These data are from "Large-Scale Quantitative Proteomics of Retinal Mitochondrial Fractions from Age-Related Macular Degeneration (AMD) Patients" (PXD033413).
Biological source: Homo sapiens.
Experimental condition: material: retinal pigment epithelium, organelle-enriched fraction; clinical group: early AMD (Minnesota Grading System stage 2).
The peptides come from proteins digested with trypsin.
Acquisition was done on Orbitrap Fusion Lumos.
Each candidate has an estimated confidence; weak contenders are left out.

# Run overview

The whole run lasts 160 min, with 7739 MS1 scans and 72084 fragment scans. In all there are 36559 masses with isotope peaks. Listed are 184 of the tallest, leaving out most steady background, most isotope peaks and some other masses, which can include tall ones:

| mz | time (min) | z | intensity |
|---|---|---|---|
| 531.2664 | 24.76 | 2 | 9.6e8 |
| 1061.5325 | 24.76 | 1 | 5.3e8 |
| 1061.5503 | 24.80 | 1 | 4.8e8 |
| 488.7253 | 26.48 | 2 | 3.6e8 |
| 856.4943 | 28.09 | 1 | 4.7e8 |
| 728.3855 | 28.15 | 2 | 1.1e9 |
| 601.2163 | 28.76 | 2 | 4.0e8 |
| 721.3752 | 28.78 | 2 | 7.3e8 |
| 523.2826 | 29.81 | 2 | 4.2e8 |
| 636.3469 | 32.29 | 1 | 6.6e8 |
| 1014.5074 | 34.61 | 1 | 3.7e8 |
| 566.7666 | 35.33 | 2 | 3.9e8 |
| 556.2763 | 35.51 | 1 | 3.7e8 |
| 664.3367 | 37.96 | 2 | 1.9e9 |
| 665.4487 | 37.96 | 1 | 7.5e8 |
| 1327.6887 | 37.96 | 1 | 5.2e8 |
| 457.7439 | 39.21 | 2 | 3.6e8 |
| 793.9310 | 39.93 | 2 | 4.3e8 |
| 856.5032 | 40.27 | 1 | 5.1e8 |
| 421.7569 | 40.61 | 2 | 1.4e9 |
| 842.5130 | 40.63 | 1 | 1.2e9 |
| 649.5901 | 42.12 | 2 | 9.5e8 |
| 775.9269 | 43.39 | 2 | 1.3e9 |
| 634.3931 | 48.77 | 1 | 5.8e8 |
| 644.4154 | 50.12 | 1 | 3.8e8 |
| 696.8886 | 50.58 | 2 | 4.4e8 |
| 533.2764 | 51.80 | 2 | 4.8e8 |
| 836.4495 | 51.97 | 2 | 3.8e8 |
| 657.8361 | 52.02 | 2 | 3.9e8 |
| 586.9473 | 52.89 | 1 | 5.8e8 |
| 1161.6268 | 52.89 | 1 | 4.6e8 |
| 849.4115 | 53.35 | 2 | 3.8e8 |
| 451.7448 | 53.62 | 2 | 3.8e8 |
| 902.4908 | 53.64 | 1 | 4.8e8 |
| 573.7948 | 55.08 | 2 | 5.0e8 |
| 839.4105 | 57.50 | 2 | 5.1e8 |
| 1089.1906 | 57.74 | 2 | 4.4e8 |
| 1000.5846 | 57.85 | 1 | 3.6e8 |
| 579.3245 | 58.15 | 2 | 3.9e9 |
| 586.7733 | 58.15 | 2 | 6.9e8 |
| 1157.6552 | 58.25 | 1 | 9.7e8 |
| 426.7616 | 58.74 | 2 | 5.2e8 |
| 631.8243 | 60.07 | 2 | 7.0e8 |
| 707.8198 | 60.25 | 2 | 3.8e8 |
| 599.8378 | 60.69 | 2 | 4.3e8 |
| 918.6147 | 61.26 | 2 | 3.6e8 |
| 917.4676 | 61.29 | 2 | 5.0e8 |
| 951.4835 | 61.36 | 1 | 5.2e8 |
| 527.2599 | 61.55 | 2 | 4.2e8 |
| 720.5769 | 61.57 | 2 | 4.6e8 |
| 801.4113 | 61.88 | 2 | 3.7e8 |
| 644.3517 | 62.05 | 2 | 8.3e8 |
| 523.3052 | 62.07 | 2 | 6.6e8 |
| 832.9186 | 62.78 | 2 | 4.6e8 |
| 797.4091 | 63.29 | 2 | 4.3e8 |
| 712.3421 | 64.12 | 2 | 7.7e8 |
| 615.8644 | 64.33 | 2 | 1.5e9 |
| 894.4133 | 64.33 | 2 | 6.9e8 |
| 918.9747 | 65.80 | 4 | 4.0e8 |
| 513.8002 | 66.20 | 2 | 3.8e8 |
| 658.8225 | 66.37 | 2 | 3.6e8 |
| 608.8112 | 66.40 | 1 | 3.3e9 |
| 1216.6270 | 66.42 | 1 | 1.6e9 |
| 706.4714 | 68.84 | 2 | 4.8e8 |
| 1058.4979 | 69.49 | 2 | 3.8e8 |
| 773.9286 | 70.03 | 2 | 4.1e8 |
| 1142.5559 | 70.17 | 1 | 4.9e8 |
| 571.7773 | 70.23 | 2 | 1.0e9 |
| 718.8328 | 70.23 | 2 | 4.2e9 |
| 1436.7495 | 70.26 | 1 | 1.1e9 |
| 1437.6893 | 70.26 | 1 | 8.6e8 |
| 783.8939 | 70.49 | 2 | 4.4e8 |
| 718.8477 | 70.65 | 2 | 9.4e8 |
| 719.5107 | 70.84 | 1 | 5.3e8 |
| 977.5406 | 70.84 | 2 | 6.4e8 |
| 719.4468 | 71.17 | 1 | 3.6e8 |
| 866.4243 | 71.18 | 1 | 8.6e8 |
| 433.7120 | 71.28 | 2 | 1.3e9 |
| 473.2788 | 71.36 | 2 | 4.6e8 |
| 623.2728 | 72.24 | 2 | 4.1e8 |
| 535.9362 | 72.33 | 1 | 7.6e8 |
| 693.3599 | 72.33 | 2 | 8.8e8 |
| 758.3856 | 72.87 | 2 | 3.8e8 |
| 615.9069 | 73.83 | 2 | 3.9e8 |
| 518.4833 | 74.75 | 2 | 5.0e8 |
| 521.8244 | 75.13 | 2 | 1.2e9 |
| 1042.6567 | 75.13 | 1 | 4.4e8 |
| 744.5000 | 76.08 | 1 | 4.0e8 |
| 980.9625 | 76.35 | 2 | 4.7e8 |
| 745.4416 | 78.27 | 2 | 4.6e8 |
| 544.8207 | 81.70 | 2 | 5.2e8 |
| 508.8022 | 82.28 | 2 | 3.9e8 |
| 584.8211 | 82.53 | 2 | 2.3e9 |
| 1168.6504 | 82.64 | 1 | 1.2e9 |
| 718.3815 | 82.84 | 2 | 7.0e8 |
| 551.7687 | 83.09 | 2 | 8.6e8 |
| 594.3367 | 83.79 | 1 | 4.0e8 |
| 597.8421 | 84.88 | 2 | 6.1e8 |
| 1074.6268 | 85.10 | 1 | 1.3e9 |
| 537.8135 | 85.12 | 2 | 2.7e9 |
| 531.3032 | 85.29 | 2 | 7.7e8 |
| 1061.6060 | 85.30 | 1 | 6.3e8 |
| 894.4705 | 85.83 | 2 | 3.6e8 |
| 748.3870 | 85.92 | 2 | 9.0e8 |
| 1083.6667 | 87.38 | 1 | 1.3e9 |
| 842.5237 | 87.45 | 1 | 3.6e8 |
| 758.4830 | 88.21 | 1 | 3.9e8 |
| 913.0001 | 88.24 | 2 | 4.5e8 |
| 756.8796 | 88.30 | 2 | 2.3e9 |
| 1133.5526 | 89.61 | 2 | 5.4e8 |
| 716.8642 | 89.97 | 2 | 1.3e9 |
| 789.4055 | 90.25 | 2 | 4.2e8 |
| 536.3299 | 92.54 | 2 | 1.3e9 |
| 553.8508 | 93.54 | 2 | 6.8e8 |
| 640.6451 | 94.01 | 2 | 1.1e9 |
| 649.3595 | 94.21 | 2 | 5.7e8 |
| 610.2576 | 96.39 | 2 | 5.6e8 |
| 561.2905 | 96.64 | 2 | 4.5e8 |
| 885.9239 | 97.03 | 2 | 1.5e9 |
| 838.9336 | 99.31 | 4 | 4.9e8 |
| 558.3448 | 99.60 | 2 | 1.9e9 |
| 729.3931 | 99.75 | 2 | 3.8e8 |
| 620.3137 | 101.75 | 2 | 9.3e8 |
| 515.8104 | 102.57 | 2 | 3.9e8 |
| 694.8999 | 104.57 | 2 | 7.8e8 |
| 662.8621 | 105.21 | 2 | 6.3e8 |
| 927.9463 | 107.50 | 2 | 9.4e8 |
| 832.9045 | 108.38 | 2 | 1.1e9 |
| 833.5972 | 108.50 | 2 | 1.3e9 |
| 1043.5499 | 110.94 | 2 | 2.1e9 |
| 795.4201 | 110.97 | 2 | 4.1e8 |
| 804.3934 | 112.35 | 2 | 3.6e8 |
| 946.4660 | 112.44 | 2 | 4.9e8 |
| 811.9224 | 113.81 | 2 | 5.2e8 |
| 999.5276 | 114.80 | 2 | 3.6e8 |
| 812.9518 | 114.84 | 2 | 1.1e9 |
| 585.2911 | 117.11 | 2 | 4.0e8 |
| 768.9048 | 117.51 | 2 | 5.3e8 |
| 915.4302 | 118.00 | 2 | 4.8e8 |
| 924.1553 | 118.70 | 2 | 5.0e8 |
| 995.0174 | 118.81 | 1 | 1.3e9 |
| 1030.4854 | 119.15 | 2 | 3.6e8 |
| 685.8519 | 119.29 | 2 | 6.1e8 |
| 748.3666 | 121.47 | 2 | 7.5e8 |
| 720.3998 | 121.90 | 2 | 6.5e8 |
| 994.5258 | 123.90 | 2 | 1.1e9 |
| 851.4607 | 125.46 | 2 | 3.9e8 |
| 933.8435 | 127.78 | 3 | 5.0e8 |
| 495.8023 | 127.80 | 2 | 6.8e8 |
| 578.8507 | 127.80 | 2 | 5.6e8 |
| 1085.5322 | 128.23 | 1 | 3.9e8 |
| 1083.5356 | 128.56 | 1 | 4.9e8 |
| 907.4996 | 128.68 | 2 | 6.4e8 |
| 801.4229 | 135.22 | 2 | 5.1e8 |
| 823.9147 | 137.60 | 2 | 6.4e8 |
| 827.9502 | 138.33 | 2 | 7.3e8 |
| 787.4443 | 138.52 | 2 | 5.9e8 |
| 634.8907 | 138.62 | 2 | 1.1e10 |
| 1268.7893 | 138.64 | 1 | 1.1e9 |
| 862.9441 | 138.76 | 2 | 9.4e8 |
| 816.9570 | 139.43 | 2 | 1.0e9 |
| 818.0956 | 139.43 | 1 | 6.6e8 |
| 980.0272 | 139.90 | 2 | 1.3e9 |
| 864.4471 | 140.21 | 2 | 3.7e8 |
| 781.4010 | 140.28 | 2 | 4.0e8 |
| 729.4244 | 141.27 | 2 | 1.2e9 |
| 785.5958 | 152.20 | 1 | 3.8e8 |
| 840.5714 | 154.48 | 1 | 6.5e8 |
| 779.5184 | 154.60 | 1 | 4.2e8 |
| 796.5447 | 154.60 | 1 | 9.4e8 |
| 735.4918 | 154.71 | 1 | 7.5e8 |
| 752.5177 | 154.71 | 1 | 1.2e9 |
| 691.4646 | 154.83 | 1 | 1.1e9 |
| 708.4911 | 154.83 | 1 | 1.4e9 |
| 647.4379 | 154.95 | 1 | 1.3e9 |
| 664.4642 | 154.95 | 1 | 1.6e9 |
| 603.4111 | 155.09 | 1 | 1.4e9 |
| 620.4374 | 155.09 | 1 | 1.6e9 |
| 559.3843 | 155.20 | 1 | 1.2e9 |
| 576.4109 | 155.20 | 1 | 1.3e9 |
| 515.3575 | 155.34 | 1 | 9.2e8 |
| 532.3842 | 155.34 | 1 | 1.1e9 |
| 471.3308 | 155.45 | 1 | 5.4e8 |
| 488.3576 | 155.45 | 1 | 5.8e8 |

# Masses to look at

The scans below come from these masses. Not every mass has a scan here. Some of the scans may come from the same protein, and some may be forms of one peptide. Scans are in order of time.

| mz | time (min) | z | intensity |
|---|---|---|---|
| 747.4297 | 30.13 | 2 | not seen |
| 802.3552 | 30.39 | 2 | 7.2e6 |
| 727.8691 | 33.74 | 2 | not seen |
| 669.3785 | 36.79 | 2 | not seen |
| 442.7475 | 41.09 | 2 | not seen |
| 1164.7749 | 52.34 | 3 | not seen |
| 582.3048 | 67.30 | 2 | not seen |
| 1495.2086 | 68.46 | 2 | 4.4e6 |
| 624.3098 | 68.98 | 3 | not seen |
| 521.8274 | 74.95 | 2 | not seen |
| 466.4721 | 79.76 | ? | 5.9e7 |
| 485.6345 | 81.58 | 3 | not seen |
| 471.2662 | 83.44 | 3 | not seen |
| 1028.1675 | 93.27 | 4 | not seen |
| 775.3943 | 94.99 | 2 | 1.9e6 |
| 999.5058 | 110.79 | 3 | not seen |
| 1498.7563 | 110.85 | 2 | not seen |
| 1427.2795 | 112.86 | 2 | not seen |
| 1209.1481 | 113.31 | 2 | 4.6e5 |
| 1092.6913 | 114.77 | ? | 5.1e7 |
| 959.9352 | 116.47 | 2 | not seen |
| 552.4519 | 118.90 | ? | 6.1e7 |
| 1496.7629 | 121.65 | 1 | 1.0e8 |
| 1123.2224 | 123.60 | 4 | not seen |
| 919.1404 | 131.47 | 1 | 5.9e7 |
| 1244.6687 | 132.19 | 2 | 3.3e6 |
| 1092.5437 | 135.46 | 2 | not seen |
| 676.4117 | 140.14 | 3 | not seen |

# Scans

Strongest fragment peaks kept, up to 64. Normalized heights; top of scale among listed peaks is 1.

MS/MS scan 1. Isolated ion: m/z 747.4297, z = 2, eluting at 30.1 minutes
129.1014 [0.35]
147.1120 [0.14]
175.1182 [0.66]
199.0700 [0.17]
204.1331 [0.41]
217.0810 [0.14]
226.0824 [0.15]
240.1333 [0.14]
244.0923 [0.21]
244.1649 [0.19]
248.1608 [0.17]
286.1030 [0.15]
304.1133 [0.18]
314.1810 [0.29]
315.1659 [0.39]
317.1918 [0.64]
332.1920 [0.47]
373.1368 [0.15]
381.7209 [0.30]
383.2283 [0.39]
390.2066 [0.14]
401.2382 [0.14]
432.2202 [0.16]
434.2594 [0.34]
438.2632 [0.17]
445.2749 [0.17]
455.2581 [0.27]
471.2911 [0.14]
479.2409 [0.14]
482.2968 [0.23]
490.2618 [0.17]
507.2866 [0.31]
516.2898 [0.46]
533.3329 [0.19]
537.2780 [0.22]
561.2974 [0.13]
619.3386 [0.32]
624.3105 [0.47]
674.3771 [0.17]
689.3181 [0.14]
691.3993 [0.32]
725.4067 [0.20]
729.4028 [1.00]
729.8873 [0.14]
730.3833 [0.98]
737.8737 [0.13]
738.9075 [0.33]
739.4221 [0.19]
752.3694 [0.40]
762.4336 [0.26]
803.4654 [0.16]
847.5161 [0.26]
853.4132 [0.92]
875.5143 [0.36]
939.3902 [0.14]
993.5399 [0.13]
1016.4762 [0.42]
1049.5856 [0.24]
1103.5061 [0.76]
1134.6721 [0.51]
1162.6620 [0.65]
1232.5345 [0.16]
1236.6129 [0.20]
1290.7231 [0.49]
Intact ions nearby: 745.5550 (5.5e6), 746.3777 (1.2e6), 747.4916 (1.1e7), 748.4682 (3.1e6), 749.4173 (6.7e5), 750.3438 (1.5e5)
Candidates, best first:
1) RQGHIVAISSIQGK	99%
Source protein: Dehydrogenase/reductase SDR family member 7B (DHRS7B, Q6IAN0)
Assignments: 129.1014 (y1-H2O), 147.1120 (y1), 204.1331 (y2), 314.1810 (y3-H2O), 315.1659 (y3-NH3), 332.1920 (y3), 381.7209 (b7++), 401.2382 (ISSI internal), 438.2632 (b8++), 445.2749 (y4), 479.2409 (b4), 516.2898 (b10-H2O++), 619.3386 (y6), 674.3771 (b13++), 691.3993 (b6), 738.9075 (precursor-NH3++), 762.4336 (b7), 803.4654 (y8), 875.5143 (b8), 1049.5856 (b10), 1134.6721 (y11-H2O), 1162.6620 (b11), 1290.7231 (b12)
Likely also present: SSSESYTQSFQSR, charge 2, m/z 747.33; its peaks: 175.1182 (y1), 390.2066 (y3), 537.2780 (y4), 624.3105 (y5), 752.3694 (y6), 853.4132 (y7), 1016.4762 (y8), 1103.5061 (y9)

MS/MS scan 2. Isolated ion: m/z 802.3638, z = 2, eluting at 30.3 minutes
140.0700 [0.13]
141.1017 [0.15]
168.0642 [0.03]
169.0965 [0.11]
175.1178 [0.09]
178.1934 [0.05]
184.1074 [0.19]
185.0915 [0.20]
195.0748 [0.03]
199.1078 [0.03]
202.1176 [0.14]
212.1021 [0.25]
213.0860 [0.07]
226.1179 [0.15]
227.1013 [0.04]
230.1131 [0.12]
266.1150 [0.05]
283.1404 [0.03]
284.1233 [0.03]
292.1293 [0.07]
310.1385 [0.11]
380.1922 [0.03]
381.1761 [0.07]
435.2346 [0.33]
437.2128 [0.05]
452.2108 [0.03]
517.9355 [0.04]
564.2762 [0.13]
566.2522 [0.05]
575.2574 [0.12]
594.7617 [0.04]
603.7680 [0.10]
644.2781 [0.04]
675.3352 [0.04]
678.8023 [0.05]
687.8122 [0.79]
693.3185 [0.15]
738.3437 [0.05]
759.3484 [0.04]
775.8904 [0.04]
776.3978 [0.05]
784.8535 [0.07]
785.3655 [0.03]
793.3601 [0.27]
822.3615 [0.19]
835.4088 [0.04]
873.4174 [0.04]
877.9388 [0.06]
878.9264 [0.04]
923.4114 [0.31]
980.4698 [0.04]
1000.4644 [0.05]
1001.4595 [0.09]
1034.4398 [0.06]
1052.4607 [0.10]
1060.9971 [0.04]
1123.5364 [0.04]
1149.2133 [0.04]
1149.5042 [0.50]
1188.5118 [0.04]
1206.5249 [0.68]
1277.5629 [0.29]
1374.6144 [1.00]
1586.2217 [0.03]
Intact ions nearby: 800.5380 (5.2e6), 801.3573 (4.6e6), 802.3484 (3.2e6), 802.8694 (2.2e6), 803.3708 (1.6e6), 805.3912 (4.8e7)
Candidates, best first:
1) QTPAGPETEEEPYR	99%
Source protein: Metaxin-1 (MTX1, Q13505)
Assignments: 141.1017 (PA-CO internal), 169.0965 (PA internal), 175.1178 (y1), 199.1078 (TP internal), 202.1176 (a2), 212.1021 (b2-H2O), 213.0860 (b2-NH3), 226.1179 (PAG internal), 227.1013 (PE internal), 230.1131 (b2), 266.1150 (GPE-H2O internal), 284.1233 (GPE internal), 310.1385 (b3-NH3), 380.1922 (b4-H2O), 381.1761 (b4-NH3), 435.2346 (y3), 437.2128 (b5-H2O), 452.2108 (PAGPE internal), 564.2762 (y4), 566.2522 (y9-H2O++), 575.2574 (y9++), 594.7617 (y10-H2O++), 603.7680 (y10++), 678.8023 (y12-H2O++), 687.8122 (y12++), 693.3185 (y5), 793.3601 (precursor-H2O++), 822.3615 (y6), 923.4114 (y7), 1034.4398 (y8-H2O), 1052.4607 (y8), 1149.5042 (y9), 1188.5118 (y10-H2O), 1206.5249 (y10), 1277.5629 (y11), 1374.6144 (y12)

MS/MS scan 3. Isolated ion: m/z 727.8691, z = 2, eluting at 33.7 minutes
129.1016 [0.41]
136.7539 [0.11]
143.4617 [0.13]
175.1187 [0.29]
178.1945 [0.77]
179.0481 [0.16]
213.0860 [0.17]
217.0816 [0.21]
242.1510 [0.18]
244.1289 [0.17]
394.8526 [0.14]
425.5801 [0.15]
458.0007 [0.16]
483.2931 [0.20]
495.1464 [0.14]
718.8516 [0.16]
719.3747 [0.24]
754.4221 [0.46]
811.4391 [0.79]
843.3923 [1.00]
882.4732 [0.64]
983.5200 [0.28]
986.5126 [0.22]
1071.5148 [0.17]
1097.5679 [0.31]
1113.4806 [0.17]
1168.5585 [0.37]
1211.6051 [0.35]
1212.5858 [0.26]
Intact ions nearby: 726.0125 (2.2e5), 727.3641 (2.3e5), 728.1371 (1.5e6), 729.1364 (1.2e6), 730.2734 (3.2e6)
Candidates, best first:
1) SGVGGGGTAGPGTGGLPR	90%
Source protein: Mitochondrial import receptor subunit TOM70 (TOMM70, O94826)
Assignments: 175.1187 (y1), 244.1289 (b3), 718.8516 (precursor-H2O++), 754.4221 (y8), 811.4391 (y9), 882.4732 (y10), 983.5200 (y11), 1097.5679 (y13), 1211.6051 (y15)

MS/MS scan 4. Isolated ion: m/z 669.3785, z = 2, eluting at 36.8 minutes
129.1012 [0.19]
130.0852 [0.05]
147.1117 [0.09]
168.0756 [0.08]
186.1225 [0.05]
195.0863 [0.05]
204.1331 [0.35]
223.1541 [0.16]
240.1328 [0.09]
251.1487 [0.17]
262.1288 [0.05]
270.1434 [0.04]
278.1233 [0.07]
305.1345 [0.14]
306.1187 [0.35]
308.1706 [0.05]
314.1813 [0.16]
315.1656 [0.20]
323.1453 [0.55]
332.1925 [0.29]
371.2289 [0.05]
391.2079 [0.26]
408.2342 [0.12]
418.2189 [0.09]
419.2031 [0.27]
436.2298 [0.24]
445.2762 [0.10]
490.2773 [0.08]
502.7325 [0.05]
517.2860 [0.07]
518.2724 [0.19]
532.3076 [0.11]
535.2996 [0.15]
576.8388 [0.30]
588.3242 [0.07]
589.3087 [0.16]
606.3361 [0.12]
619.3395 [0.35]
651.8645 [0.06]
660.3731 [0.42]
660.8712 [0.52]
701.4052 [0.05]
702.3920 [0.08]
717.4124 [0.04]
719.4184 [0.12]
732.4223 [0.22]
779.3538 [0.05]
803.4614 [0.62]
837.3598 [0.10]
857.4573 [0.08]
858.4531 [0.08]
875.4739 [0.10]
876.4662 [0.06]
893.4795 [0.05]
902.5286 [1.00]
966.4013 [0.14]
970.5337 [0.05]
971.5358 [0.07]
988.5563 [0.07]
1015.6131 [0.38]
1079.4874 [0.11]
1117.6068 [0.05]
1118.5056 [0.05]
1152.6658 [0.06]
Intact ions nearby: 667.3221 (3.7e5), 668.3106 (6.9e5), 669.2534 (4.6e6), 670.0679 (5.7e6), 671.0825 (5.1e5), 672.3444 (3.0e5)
Relative to scan 1, the neutral mass is about 156.10 Da lighter. The peaks in common include that scan's y1, y2, y3, y4, y6 and y8. Moved by the same mass: that scan's b4 to 323.1453 (b3 here), b6 to 535.2996 (b5 here), b7 to 606.3361 (b6 here), b8 to 719.4184 (b7 here), b10 to 893.4795 (b9 here).
Candidates, best first:
1) QGHIVAISSIQGK	99%
Source protein: Dehydrogenase/reductase SDR family member 7B (DHRS7B, Q6IAN0)
Assignments: 129.1012 (y1-H2O), 130.0852 (y1-NH3), 147.1117 (y1), 168.0756 (b2-H2O), 186.1225 (y2-H2O), 195.0863 (GH internal), 204.1331 (y2), 223.1541 (HI-CO internal), 251.1487 (HI internal), 305.1345 (b3-H2O), 306.1187 (b3-NH3), 308.1706 (GHI internal), 314.1813 (y3-H2O), 315.1656 (y3-NH3), 323.1453 (b3), 332.1925 (y3), 371.2289 (VAIS internal), 408.2342 (a4), 418.2189 (b4-H2O), 419.2031 (b4-NH3), 436.2298 (b4), 445.2762 (y4), 517.2860 (b5-H2O), 518.2724 (b5-NH3), 532.3076 (y5), 535.2996 (b5), 576.8388 (y11++), 588.3242 (b6-H2O), 589.3087 (b6-NH3), 606.3361 (b6), 619.3395 (y6), 660.3731 (precursor-H2O++), 660.8712 (precursor-NH3++), 701.4052 (b7-H2O), 702.3920 (b7-NH3), 719.4184 (b7), 732.4223 (y7), 803.4614 (y8), 875.4739 (b9-H2O), 893.4795 (b9), 902.5286 (y9), 988.5563 (b10-H2O), 1015.6131 (y10), 1117.6068 (b11-NH3), 1152.6658 (y11)

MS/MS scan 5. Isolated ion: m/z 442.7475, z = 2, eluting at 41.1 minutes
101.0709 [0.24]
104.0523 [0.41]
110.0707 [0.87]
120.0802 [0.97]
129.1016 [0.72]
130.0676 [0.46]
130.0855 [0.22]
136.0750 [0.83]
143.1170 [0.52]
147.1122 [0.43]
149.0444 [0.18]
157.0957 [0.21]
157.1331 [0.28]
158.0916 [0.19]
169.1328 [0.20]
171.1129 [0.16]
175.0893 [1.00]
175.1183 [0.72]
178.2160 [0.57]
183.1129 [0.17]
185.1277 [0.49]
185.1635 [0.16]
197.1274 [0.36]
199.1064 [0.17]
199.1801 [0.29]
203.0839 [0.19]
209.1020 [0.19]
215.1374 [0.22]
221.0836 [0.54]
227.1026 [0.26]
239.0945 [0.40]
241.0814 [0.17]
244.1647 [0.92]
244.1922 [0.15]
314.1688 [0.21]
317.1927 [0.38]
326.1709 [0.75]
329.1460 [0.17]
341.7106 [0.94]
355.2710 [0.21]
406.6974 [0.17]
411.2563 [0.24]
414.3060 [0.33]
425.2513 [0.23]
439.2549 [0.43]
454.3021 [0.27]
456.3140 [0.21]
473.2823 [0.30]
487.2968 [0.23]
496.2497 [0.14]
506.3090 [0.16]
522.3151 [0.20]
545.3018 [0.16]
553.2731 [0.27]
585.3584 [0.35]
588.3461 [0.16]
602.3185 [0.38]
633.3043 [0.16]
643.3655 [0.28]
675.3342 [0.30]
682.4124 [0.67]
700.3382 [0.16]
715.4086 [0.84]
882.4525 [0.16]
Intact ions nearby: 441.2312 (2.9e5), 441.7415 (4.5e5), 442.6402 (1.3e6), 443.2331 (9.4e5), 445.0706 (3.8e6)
Candidates, best first: none found

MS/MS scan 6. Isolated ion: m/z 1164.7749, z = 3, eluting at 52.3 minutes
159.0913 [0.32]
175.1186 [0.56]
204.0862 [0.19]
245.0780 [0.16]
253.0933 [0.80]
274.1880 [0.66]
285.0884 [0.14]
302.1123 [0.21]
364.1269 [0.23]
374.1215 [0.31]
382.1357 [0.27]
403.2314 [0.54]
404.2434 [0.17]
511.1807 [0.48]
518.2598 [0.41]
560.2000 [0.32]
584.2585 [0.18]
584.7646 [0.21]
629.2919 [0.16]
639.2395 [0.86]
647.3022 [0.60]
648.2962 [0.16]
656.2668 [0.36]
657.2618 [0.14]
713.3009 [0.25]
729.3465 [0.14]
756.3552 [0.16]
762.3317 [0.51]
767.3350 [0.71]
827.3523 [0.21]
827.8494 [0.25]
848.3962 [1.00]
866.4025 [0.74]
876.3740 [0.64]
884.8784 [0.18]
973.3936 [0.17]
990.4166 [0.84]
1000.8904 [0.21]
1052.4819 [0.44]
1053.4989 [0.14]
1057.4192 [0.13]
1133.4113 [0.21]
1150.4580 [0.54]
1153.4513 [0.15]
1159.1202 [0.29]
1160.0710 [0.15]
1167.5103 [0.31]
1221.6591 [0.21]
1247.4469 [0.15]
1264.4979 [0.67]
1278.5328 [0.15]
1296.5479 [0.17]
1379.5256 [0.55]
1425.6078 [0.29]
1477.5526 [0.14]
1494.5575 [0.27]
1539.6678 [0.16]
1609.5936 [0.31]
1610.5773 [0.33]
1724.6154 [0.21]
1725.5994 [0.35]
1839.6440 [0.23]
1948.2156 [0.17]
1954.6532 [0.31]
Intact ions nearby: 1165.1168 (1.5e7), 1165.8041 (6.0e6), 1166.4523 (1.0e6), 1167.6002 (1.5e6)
Candidates, best first:
1) HDEEQKVWDEEIDDDDDDNC[Carbamidomethyl]NNDEDEVR	99%
Source protein: Ermin (ERMN, Q8TAM6)
Assignments: 159.0913 (Imm-W), 175.1186 (y1), 245.0780 (DE internal), 253.0933 (b2), 274.1880 (y2), 302.1123 (WD internal), 364.1269 (b3-H2O), 374.1215 (DEE internal), 382.1357 (b3), 403.2314 (y3), 511.1807 (b4), 518.2598 (y4), 560.2000 (WDEE internal), 584.2585 (b9++), 584.7646 (b9++ 13C), 629.2919 (y5-H2O), 639.2395 (b5), 647.3022 (y5), 713.3009 (b11++), 762.3317 (y6), 767.3350 (b6), 827.3523 (b13++), 827.8494 (b13++ 13C), 848.3962 (b7-H2O), 866.4025 (b7), 876.3740 (y7), 884.8784 (b14++), 973.3936 (y8-NH3), 990.4166 (y8), 1052.4819 (b8), 1057.4192 (b17++), 1133.4113 (y9-NH3), 1150.4580 (y9), 1159.1202 (precursor-NH3+++), 1167.5103 (b9), 1247.4469 (y10-NH3), 1264.4979 (y10), 1278.5328 (b10-H2O), 1296.5479 (b10), 1379.5256 (y11), 1425.6078 (b11), 1494.5575 (y12), 1609.5936 (y13), 1724.6154 (y14), 1839.6440 (y15), 1954.6532 (y16)

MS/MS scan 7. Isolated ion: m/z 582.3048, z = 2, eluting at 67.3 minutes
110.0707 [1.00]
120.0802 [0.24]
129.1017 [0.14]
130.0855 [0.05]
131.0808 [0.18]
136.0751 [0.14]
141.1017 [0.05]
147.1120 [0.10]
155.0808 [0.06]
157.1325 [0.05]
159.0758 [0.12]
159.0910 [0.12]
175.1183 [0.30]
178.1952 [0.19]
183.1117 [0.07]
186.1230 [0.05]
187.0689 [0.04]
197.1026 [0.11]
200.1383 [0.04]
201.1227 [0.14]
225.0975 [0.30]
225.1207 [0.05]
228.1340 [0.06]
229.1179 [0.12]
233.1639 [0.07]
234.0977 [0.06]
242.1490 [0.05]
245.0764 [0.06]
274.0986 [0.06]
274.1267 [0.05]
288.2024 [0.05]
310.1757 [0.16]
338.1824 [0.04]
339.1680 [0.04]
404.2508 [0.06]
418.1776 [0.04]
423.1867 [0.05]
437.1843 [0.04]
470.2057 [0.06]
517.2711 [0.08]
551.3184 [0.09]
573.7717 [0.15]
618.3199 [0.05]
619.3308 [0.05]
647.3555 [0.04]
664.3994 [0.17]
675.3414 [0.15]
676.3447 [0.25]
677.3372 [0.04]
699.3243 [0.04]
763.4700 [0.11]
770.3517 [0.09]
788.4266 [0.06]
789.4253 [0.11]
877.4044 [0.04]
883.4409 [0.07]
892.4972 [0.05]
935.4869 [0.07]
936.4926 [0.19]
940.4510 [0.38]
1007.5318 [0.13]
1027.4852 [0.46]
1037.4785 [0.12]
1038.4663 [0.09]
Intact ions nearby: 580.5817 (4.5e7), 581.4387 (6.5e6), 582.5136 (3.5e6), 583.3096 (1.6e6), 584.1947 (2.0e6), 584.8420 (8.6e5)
Candidates, best first:
1) EVFLGTLNDR	99%
Source protein: UDP-glucose:glycoprotein glucosyltransferase 2 (UGGT2, Q9NYU1)
Assignments: 120.0802 (Imm-F), 175.1183 (y1), 201.1227 (a2), 229.1179 (b2), 517.2711 (y4), 618.3199 (y5), 675.3414 (y6), 788.4266 (y7), 935.4869 (y8)

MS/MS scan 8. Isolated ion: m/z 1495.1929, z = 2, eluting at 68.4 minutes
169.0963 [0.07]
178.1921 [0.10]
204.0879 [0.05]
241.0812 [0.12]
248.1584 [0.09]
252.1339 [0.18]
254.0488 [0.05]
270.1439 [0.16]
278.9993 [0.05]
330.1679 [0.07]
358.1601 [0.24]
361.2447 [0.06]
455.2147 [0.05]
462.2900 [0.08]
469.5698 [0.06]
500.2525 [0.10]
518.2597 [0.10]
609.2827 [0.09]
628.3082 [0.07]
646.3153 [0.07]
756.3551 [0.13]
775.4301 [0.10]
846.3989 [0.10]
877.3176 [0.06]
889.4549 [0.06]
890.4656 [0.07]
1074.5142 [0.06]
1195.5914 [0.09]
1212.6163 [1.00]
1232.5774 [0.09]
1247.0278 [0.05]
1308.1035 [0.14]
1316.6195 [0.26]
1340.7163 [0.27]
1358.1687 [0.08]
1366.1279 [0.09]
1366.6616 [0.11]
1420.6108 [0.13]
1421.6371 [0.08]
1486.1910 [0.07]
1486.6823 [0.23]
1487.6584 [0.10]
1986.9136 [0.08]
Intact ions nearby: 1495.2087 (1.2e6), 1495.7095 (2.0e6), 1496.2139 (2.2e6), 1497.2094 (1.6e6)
Candidates, best first:
1) [Acetyl]-TDVPATFTQAEC[Carbamidomethyl]NGDKPPENGQQTITK	90%
Source protein: Ermin (ERMN, Q8TAM6)
Assignments: 169.0963 (PA internal), 241.0812 (b2-H2O), 248.1584 (y2), 252.1339 (PAT-H2O internal), 270.1439 (PAT internal), 330.1679 (a3), 358.1601 (b3), 361.2447 (y3), 455.2147 (b4), 462.2900 (y4), 518.2597 (PATFT internal), 609.2827 (b6-H2O), 646.3153 (PATFTQ internal), 756.3551 (b7-H2O), 775.4301 (y7), 1074.5142 (b10), 1195.5914 (y11-NH3), 1212.6163 (y11), 1232.5774 (y22++), 1308.1035 (y24-NH3++), 1316.6195 (y24++), 1340.7163 (y12), 1366.1279 (y25++), 1486.1910 (precursor-H2O++), 1486.6823 (precursor-NH3++), 1986.9136 (y18)

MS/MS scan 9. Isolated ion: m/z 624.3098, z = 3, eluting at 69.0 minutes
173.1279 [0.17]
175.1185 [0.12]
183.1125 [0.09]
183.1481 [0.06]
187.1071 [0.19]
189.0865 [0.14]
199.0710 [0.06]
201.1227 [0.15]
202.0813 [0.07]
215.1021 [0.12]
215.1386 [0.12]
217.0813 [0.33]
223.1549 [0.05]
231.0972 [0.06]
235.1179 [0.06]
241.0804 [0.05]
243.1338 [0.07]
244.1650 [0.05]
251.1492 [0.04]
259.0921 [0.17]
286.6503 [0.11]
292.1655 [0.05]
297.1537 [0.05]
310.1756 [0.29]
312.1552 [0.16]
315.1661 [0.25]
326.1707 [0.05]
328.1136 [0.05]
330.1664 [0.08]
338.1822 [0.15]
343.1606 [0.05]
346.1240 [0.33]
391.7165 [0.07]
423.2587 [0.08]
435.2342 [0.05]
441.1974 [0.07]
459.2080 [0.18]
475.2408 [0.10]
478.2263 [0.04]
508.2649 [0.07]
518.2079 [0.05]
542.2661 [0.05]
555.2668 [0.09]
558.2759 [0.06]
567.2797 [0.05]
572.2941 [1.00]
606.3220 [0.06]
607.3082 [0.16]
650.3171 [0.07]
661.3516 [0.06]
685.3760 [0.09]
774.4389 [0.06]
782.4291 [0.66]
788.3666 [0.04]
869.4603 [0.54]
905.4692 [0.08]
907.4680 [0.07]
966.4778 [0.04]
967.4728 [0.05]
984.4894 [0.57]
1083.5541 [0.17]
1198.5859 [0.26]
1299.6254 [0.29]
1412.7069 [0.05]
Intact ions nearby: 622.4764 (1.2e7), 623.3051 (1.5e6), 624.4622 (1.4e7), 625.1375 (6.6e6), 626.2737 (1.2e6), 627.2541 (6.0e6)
Candidates, best first:
1) ISEELTDVDSPLPHYR	99%
Source protein: Ermin (ERMN, Q8TAM6)
Assignments: 173.1279 (a2), 175.1185 (y1), 183.1125 (b2-H2O), 187.1071 (DV-CO internal), 189.0865 (SE-CO internal), 199.0710 (SE-H2O internal), 201.1227 (b2), 215.1021 (DV internal), 215.1386 (LT internal), 217.0813 (SE internal), 231.0972 (EE-CO internal), 235.1179 (PH internal), 241.0804 (EE-H2O internal), 243.1338 (EL internal), 259.0921 (EE internal), 286.6503 (y4++), 312.1552 (b3-H2O), 328.1136 (SEE-H2O internal), 330.1664 (b3), 338.1822 (y2), 346.1240 (SEE internal), 391.7165 (y6++), 435.2342 (y7++), 441.1974 (b4-H2O), 459.2080 (b4), 475.2408 (y3), 555.2668 (y4-NH3), 572.2941 (b5), 650.3171 (y11++), 685.3760 (y5), 782.4291 (y6), 788.3666 (b7), 869.4603 (y7), 966.4778 (y8-H2O), 967.4728 (y8-H2O 13C), 984.4894 (y8), 1083.5541 (y9), 1198.5859 (y10), 1299.6254 (b12), 1412.7069 (y12)

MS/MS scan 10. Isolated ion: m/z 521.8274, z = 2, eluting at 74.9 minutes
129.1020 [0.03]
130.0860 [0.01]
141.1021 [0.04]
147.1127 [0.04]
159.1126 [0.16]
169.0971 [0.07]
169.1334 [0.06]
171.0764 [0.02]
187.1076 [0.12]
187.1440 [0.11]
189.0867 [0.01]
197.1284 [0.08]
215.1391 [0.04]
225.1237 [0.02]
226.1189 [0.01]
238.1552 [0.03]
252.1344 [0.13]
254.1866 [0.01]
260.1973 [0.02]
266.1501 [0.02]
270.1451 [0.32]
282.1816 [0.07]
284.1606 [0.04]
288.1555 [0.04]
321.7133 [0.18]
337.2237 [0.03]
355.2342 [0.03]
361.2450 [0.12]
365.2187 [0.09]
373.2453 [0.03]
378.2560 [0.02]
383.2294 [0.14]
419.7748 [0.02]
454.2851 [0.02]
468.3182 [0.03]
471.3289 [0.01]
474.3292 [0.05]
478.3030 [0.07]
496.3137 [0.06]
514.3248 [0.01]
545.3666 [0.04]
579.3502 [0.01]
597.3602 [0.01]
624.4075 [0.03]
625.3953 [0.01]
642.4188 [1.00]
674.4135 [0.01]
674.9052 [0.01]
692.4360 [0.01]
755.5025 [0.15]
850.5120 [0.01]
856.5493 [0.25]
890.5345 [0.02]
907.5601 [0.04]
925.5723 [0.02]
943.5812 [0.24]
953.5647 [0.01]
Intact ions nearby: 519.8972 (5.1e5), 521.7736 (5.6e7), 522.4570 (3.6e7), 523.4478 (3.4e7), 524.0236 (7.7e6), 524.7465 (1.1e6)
Candidates, best first:
1) VSTLPAITLK	99%
Source protein: Cathepsin D (CTSD, P07339)
Assignments: 129.1020 (y1-H2O), 130.0860 (y1-NH3), 147.1127 (y1), 159.1126 (a2), 169.0971 (b2-H2O), 171.0764 (ST-H2O internal), 187.1076 (b2), 187.1440 (TL-CO internal), 189.0867 (ST internal), 197.1284 (TL-H2O internal), 215.1391 (TL internal), 260.1973 (y2), 270.1451 (b3-H2O), 282.1816 (LPA internal), 288.1555 (b3), 321.7133 (y6++), 361.2450 (y3), 378.2560 (y7++), 383.2294 (b4-H2O), 419.7748 (y8-H2O++), 474.3292 (y4), 496.3137 (PAITL internal), 545.3666 (y5), 624.4075 (y6-H2O), 625.3953 (y6-NH3), 642.4188 (y6), 755.5025 (y7), 856.5493 (y8), 925.5723 (y9-H2O), 943.5812 (y9)

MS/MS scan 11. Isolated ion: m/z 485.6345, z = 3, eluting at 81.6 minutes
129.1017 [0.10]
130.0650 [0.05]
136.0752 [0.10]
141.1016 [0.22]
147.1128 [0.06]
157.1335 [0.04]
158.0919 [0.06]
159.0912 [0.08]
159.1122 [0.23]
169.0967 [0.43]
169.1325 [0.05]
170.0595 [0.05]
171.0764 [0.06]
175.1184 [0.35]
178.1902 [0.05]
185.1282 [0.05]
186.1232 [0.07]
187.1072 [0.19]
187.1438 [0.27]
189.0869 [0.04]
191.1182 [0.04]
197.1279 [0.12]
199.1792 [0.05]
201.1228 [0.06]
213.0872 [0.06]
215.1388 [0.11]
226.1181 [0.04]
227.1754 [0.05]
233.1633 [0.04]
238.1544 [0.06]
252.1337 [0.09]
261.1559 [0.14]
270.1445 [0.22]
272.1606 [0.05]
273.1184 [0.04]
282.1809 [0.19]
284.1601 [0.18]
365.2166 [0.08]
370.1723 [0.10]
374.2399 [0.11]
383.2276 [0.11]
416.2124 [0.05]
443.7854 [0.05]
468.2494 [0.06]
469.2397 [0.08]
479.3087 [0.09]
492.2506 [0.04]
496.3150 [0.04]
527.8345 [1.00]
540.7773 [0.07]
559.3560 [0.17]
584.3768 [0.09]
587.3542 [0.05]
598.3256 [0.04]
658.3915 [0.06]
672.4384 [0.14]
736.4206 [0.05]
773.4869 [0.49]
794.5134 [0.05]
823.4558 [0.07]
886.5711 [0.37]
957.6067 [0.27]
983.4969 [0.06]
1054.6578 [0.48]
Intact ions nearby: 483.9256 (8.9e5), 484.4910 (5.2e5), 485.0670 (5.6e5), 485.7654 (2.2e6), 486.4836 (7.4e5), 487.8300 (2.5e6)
Compared with scan 10, the neutral mass is about 412.24 Da heavier. The peaks in common include that scan's b2 and y1. Shifted by that mass: scan 10's y2 to 672.4384 (y6 here), y3 to 773.4869 (y7 here), y4 to 886.5711 (y8 here), y5 to 957.6067 (y9 here), y6 to 1054.6578 (y10 here).
Candidates, best first:
1) VSTLPAITLK[Carbamidomethyl]LGGK	90%
Source protein: Cathepsin D (CTSD, P07339)
Assignments: 129.1017 (y1-H2O), 147.1128 (y1), 157.1335 (AI-CO internal), 159.1122 (a2), 169.0967 (b2-H2O), 171.0764 (ST-H2O internal), 185.1282 (AI internal), 186.1232 (y2-H2O), 187.1072 (b2), 187.1438 (TL-CO internal), 189.0869 (ST internal), 197.1279 (TL-H2O internal), 215.1388 (TL internal), 261.1559 (y3), 270.1445 (b3-H2O), 282.1809 (LPA internal), 374.2399 (y4), 383.2276 (b4-H2O), 443.7854 (y8++), 479.3087 (y9++), 496.3150 (PAITL internal), 527.8345 (y10++), 559.3560 (y5), 584.3768 (y11++), 672.4384 (y6), 773.4869 (y7), 886.5711 (y8), 957.6067 (y9), 1054.6578 (y10)

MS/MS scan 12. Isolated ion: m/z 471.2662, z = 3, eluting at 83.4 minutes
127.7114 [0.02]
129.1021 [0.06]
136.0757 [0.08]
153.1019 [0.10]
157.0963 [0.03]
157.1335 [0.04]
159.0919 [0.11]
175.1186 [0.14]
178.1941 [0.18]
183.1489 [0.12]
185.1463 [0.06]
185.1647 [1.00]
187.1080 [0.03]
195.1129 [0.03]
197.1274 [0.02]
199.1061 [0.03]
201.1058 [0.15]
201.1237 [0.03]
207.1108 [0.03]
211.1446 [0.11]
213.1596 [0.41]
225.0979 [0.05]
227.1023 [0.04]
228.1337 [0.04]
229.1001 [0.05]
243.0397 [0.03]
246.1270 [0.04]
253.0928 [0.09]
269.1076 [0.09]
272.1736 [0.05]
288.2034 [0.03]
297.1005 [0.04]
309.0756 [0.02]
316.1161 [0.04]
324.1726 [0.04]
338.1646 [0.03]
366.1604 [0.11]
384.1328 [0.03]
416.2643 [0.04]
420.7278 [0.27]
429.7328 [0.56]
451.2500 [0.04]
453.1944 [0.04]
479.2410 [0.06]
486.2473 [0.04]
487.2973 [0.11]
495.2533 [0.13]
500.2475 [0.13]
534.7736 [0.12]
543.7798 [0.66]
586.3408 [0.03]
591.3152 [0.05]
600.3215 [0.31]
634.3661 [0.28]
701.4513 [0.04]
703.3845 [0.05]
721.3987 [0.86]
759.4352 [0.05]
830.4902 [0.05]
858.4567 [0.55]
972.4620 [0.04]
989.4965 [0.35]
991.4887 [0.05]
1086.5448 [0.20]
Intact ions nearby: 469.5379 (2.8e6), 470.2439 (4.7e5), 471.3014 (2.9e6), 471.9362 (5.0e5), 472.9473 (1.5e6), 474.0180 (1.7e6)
Candidates, best first:
1) IVLPMHSFAQLR	99%
Source protein: Trafficking protein particle complex subunit 10 (TRAPPC10, P48553)
Assignments: 175.1186 (y1), 183.1489 (LP-CO internal), 185.1647 (a2), 201.1058 (PM-CO internal), 211.1446 (LP internal), 213.1596 (b2), 225.0979 (HS internal), 229.1001 (PM internal), 269.1076 (MH internal), 288.2034 (y2), 366.1604 (PMH internal), 416.2643 (y3), 420.7278 (y7-H2O++), 429.7328 (y7++), 453.1944 (PMHS internal), 479.2410 (LPMH internal), 486.2473 (y8-H2O++), 487.2973 (y4), 495.2533 (y8++), 534.7736 (y9-H2O++), 543.7798 (y9++), 591.3152 (y10-H2O++), 600.3215 (y10++), 634.3661 (y5), 703.3845 (y6-H2O), 721.3987 (y6), 858.4567 (y7), 972.4620 (y8-NH3), 989.4965 (y8), 1086.5448 (y9)

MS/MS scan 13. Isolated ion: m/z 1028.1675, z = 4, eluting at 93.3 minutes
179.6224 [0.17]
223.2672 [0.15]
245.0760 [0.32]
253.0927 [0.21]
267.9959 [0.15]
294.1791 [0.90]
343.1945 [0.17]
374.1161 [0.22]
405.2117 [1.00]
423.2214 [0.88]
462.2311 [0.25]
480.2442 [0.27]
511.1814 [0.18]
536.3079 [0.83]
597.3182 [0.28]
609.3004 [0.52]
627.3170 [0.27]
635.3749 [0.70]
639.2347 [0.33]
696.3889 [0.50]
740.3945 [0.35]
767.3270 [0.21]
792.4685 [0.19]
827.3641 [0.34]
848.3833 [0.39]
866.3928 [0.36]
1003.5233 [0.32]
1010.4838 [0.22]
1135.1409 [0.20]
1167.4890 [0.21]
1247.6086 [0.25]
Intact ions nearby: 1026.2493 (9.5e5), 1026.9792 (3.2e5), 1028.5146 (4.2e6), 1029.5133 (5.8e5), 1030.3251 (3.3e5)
Candidates, best first:
1) HDEEQKVWDEEIDDDDDDNC[Carbamidomethyl]NN[Deamidated]DEDEVRVIEFK	30%
2) HDEEQKVWDEEIDDDDDDNC[Carbamidomethyl]N[Deamidated]NDEDEVRVIEFK	30%
3) HDEEQKVWDEEIDDDDDDN[Deamidated]C[Carbamidomethyl]NNDEDEVRVIEFK	30%
Source protein: Ermin (ERMN, Q8TAM6)
Assignments for the leading candidate: 245.0760 (DE internal), 253.0927 (b2), 294.1791 (y2), 374.1161 (DEE internal), 405.2117 (y3-H2O), 423.2214 (y3), 511.1814 (b4), 536.3079 (y4), 635.3749 (y5), 639.2347 (b5), 767.3270 (b6), 827.3641 (b13++), 848.3833 (b7-H2O), 866.3928 (b7), 1167.4890 (b9)

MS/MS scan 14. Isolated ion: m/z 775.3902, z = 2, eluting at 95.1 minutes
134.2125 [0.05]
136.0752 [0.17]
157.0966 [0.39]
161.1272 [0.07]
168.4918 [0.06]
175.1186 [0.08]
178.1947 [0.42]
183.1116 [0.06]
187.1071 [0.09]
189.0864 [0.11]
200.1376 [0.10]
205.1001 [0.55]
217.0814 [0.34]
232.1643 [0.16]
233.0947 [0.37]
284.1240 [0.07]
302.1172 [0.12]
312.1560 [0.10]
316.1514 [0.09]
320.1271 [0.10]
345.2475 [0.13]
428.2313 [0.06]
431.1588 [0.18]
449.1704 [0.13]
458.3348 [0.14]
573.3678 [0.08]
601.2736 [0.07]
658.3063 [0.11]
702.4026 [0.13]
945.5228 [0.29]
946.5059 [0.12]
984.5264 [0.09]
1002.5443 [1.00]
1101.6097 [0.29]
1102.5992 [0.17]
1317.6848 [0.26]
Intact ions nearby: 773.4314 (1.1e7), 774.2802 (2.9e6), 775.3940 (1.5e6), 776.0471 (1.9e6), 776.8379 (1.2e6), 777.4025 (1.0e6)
Candidates, best first: unidentified

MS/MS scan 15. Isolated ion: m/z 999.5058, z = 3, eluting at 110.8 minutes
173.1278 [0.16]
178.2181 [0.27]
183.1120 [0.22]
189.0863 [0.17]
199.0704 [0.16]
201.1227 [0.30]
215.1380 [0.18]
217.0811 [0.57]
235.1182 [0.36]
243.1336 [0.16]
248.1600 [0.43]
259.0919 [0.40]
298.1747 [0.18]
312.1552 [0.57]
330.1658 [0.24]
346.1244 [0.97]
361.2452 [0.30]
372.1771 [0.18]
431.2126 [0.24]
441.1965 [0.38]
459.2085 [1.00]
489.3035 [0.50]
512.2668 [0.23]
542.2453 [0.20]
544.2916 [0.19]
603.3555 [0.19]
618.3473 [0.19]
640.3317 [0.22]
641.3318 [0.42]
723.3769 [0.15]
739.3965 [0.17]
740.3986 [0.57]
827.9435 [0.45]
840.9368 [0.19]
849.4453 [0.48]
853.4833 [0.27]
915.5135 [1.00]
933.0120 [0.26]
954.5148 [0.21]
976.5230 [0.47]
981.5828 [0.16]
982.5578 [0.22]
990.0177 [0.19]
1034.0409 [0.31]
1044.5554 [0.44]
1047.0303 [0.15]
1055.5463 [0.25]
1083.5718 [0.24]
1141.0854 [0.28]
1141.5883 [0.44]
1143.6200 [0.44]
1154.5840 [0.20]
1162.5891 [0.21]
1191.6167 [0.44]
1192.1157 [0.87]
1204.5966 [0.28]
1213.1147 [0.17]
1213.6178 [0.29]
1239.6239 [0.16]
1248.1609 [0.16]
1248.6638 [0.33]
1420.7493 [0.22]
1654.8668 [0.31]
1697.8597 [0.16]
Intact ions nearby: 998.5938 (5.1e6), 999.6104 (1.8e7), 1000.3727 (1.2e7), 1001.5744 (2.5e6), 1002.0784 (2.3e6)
Against scan 9, this peptide measures about 1125.59 Da heavier. The peaks in common include that scan's b2, b3 and b4. Moved by the same mass, divided by the ion's charge: scan 9's y4++ to 849.4453 (y15++ here), y6++ to 954.5148 (y17++ here), y11++ to 1213.1147 (y22++ here).
Candidates, best first:
1) ISEELTDVDSPLPHYR[Deamidated]VEPSLEGALTK	90%
Source protein: Ermin (ERMN, Q8TAM6)
Assignments: 173.1278 (a2), 183.1120 (b2-H2O), 189.0863 (SE-CO internal), 199.0704 (SE-H2O internal), 201.1227 (b2), 215.1380 (LT internal), 217.0811 (SE internal), 235.1182 (PH internal), 243.1336 (EL internal), 248.1600 (y2), 259.0919 (EE internal), 298.1747 (SPL internal), 312.1552 (b3-H2O), 330.1658 (b3), 346.1244 (SEE internal), 361.2452 (y3), 372.1771 (EEL internal), 431.2126 (a4), 441.1965 (b4-H2O), 459.2085 (b4), 489.3035 (y5), 618.3473 (y6), 840.9368 (y15-NH3++), 849.4453 (y15++), 915.5135 (y9), 954.5148 (y17++), 1044.5554 (y10), 1047.0303 (y19-NH3++), 1055.5463 (y19++), 1143.6200 (y11), 1162.5891 (y21++), 1204.5966 (y22-NH3++), 1213.1147 (y22++), 1213.6178 (y22++ 13C)

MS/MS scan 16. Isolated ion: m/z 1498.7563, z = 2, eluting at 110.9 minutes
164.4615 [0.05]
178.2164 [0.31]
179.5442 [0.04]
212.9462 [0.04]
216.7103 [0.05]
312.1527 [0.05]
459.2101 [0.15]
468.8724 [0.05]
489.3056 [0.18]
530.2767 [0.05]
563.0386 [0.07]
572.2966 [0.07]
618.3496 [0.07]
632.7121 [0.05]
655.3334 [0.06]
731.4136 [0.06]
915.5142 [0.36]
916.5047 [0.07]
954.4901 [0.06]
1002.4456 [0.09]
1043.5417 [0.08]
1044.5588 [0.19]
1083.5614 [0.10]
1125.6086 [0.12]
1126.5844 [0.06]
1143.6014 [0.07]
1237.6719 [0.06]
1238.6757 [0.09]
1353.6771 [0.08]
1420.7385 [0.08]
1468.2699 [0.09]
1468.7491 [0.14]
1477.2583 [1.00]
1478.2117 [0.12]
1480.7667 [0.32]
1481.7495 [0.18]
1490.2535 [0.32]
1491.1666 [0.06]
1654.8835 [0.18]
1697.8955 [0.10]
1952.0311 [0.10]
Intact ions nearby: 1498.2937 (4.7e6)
Candidates, best first:
1) ISEELTDVDSPLPHYRVEPSLEGALTK at M+1	90%
Source protein: Ermin (ERMN, Q8TAM6)
Assignments: 312.1527 (b3-H2O), 459.2101 (b4), 489.3056 (y5), 572.2966 (b5), 618.3496 (y6), 655.3334 (b6-H2O), 915.5142 (y9), 1044.5588 (y10), 1125.6086 (y11-H2O), 1126.5844 (y11-NH3)

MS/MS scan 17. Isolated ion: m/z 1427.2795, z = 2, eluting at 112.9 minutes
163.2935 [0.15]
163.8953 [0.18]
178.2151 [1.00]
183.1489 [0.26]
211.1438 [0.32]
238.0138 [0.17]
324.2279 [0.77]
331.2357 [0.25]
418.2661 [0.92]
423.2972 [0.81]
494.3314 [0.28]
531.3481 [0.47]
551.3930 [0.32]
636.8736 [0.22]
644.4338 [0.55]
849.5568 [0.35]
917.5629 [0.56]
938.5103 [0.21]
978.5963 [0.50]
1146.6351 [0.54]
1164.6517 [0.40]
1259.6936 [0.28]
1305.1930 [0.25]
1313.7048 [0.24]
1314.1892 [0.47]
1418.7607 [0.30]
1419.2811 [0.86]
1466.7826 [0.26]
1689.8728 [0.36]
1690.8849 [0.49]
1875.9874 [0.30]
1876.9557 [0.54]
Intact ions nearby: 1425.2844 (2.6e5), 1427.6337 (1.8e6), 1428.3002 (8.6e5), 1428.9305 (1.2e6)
Candidates, best first:
1) KVPILVAQEGESSQQLNDSSVIISALK	90%
Source protein: Prostaglandin E synthase 2 (PTGES2, Q9H7Z7)
Assignments: 211.1438 (b2-NH3), 324.2279 (PIL internal), 331.2357 (y3), 418.2661 (y4), 423.2972 (VPIL internal), 494.3314 (PILVA internal), 531.3481 (y5), 551.3930 (b5), 644.4338 (y6), 849.5568 (b8), 917.5629 (y9), 978.5963 (b9), 1146.6351 (y11), 1164.6517 (b11), 1305.1930 (y25-NH3++), 1313.7048 (y25++), 1418.7607 (precursor-NH3++), 1466.7826 (b14), 1689.8728 (y16), 1690.8849 (b16-NH3), 1875.9874 (y18)

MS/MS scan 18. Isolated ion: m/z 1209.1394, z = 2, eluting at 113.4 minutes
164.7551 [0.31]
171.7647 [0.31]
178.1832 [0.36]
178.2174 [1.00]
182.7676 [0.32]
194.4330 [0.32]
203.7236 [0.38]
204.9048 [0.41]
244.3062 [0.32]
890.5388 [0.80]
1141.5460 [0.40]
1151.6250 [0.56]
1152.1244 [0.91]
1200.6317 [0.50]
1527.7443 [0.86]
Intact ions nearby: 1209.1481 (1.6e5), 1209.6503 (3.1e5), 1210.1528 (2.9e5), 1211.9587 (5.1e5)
Candidates, best first:
1) DRPFMGGQKPNLADLAVYGVLR	60%
Source protein: Prostaglandin E synthase 2 (PTGES2, Q9H7Z7), if the peptide is right
Assignments: 890.5388 (y8), 1151.6250 (y21++), 1152.1244 (y21++ 13C), 1200.6317 (precursor-NH3++), 1527.7443 (b14)

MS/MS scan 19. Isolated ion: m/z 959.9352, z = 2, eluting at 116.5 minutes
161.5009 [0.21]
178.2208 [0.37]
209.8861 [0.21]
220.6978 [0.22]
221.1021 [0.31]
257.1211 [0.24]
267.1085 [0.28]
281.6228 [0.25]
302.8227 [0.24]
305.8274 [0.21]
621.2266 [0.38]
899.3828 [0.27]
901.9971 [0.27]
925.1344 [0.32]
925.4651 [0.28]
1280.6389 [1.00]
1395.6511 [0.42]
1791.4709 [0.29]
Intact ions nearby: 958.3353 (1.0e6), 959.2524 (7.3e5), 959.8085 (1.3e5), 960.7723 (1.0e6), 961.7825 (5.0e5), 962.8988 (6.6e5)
Candidates, best first:
1) EHQEDPEMLIDLMYR	60%
Source protein: Dedicator of cytokinesis protein 7 (DOCK7, Q96N67) (or a close relative), if the peptide is right
Assignments: 267.1085 (b2), 621.2266 (b5-H2O), 1280.6389 (y10), 1395.6511 (y11)

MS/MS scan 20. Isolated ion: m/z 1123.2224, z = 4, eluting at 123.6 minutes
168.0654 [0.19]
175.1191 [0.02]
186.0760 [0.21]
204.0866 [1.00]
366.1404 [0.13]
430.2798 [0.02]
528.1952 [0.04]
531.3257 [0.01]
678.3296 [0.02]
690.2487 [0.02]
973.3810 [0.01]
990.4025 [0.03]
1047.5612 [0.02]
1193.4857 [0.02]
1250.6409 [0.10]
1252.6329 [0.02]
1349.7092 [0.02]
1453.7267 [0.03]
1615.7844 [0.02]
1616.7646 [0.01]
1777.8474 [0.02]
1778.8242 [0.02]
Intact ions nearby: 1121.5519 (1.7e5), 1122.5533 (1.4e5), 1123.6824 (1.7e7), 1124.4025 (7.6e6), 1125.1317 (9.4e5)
Candidates, best first: no peptide assigned

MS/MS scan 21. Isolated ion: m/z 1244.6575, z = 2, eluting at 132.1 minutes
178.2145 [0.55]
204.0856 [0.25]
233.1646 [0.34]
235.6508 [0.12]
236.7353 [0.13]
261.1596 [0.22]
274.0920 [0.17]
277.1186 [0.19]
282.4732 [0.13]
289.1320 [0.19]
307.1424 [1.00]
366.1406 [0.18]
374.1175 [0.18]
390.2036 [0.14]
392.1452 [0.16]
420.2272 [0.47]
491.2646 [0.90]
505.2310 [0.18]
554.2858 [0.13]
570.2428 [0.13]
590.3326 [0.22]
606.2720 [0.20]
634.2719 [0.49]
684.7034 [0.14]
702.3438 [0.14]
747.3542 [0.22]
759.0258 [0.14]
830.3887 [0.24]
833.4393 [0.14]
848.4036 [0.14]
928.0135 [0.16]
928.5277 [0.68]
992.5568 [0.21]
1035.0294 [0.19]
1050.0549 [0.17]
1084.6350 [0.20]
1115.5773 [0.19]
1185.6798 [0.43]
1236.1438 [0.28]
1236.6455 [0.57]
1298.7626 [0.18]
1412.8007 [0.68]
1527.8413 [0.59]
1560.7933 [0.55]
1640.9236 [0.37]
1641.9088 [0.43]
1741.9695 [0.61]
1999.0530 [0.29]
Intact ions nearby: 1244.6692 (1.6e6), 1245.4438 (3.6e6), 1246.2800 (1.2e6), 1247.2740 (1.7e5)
Candidates, best first:
1) LFEDELTLDNLTRPQLVALC[Carbamidomethyl]K	99%
Source protein: Mitochondrial proton/calcium exchanger protein (LETM1, O95202)
Assignments: 233.1646 (a2), 261.1596 (b2), 277.1186 (FE internal), 289.1320 (y2-H2O), 307.1424 (y2), 374.1175 (EDE internal), 390.2036 (b3), 392.1452 (FED internal), 420.2272 (y3), 491.2646 (y4), 505.2310 (b4), 590.3326 (y5), 634.2719 (b5), 747.3542 (b6), 830.3887 (b7-H2O), 848.4036 (b7), 928.0135 (y16++), 928.5277 (y8), 992.5568 (y17++), 1050.0549 (y18++), 1084.6350 (y9), 1185.6798 (y10), 1236.1438 (precursor-NH3++), 1236.6455 (precursor-NH3++ 13C), 1298.7626 (y11), 1412.8007 (y12), 1527.8413 (y13), 1560.7933 (b13), 1640.9236 (y14), 1741.9695 (y15)

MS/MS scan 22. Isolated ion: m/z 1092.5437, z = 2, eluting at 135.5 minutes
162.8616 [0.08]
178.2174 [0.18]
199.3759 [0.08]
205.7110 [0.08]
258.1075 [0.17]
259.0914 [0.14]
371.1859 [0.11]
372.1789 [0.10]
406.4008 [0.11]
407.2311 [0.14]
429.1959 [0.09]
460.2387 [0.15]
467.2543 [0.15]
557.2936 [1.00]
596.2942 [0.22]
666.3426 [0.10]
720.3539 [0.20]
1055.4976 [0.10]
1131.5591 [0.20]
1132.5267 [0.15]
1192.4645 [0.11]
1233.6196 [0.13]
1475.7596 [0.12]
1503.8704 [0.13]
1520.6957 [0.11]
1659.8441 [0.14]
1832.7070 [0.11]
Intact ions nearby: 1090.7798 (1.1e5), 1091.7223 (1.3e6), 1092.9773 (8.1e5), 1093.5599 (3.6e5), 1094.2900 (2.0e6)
Candidates, best first:
1) [Gln->pyro-Glu]-QLLEELDKTPWQYPPESK	90%
Source protein: 2-hydroxyacyl-CoA lyase 1 (HACL1, Q9UJ83)
Assignments: 259.0914 (EE internal), 372.1789 (LEE internal), 460.2387 (y4), 467.2543 (b4), 557.2936 (y5), 596.2942 (b5), 720.3539 (y6), 1131.5591 (y9)

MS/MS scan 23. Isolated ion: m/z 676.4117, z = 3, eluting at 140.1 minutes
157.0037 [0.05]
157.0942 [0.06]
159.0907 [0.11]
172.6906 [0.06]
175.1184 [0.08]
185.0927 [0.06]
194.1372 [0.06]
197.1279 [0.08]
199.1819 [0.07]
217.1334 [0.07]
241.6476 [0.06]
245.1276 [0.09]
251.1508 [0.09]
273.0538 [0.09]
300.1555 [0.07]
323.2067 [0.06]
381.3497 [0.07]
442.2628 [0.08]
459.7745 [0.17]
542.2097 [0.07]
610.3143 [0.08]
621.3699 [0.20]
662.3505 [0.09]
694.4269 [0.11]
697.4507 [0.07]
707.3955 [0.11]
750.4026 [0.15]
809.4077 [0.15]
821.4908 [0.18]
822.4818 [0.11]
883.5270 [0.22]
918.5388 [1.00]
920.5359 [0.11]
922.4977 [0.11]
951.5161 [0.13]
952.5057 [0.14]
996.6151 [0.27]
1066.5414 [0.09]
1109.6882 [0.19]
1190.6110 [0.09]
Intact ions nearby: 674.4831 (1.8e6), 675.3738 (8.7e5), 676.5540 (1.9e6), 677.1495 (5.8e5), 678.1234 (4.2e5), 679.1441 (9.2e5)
Candidates, best first:
1) KKDVILADLLPSLAVYLR	90%
Source protein: Dehydrogenase/reductase SDR family member 7B (DHRS7B, Q6IAN0)
Assignments: 175.1184 (y1), 185.0927 (PS internal), 300.1555 (LAD internal), 442.2628 (b8++), 459.7745 (y8++), 621.3699 (y5), 697.4507 (b6), 821.4908 (y7), 883.5270 (b8), 918.5388 (y8), 996.6151 (b9), 1109.6882 (b10)

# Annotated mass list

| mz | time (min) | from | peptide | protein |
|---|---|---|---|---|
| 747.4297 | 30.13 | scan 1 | RQGHIVAISSIQGK | DHRS7B |
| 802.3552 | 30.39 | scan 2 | QTPAGPETEEEPYR | MTX1 |
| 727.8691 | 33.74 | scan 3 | SGVGGGGTAGPGTGGLPR | TOMM70 |
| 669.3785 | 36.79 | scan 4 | QGHIVAISSIQGK | DHRS7B |
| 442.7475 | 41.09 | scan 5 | not assigned | - |
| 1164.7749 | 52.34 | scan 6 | HDEEQKVWDEEIDDDDDDNC[Carbamidomethyl]NNDEDEVR | ERMN |
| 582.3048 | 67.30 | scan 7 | EVFLGTLNDR | UGGT2 |
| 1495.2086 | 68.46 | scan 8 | [Acetyl]-TDVPATFTQAEC[Carbamidomethyl]NGDKPPENGQQTITK | ERMN |
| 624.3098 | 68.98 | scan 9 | ISEELTDVDSPLPHYR | ERMN |
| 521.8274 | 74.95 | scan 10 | VSTLPAITLK | CTSD |
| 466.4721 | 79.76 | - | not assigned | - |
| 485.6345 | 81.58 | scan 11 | VSTLPAITLK[Carbamidomethyl]LGGK | CTSD |
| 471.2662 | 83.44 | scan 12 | IVLPMHSFAQLR | TRAPPC10 |
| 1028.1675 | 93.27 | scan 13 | HDEEQKVWDEEIDDDDDDNC[Carbamidomethyl]NN[Deamidated]DEDEVRVIEFK (uncertain) | ERMN |
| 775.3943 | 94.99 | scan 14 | not assigned | - |
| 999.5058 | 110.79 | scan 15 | ISEELTDVDSPLPHYR[Deamidated]VEPSLEGALTK | ERMN |
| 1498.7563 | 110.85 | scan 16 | ISEELTDVDSPLPHYRVEPSLEGALTK at M+1 | ERMN |
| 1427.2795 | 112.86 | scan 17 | KVPILVAQEGESSQQLNDSSVIISALK | PTGES2 |
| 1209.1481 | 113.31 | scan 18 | DRPFMGGQKPNLADLAVYGVLR (uncertain) | PTGES2, if the peptide is right |
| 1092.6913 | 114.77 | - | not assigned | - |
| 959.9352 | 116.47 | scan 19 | EHQEDPEMLIDLMYR (uncertain) | DOCK7 (or a close relative), if the peptide is right |
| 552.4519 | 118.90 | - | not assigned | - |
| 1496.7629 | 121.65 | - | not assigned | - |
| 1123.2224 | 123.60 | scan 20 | not assigned | - |
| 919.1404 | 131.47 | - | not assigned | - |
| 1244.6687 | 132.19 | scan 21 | LFEDELTLDNLTRPQLVALC[Carbamidomethyl]K | LETM1 |
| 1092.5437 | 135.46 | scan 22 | [Gln->pyro-Glu]-QLLEELDKTPWQYPPESK | HACL1 |
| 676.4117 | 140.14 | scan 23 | KKDVILADLLPSLAVYLR | DHRS7B |

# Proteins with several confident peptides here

- Scans 1, 4 and 23: 3 peptides of Dehydrogenase/reductase SDR family member 7B (DHRS7B, Q6IAN0). These scans cover residues 185-198 and 284-301 of its 325 residues.
- Scans 6, 8, 9, 13, 15 and 16: 5 peptides of Ermin (ERMN, Q8TAM6). These scans cover residues 2-55 and 175-207 of its 284 residues.
- Scans 10 and 11: 2 peptides of Cathepsin D (CTSD, P07339). These scans cover residues 332-345 of its 412 residues.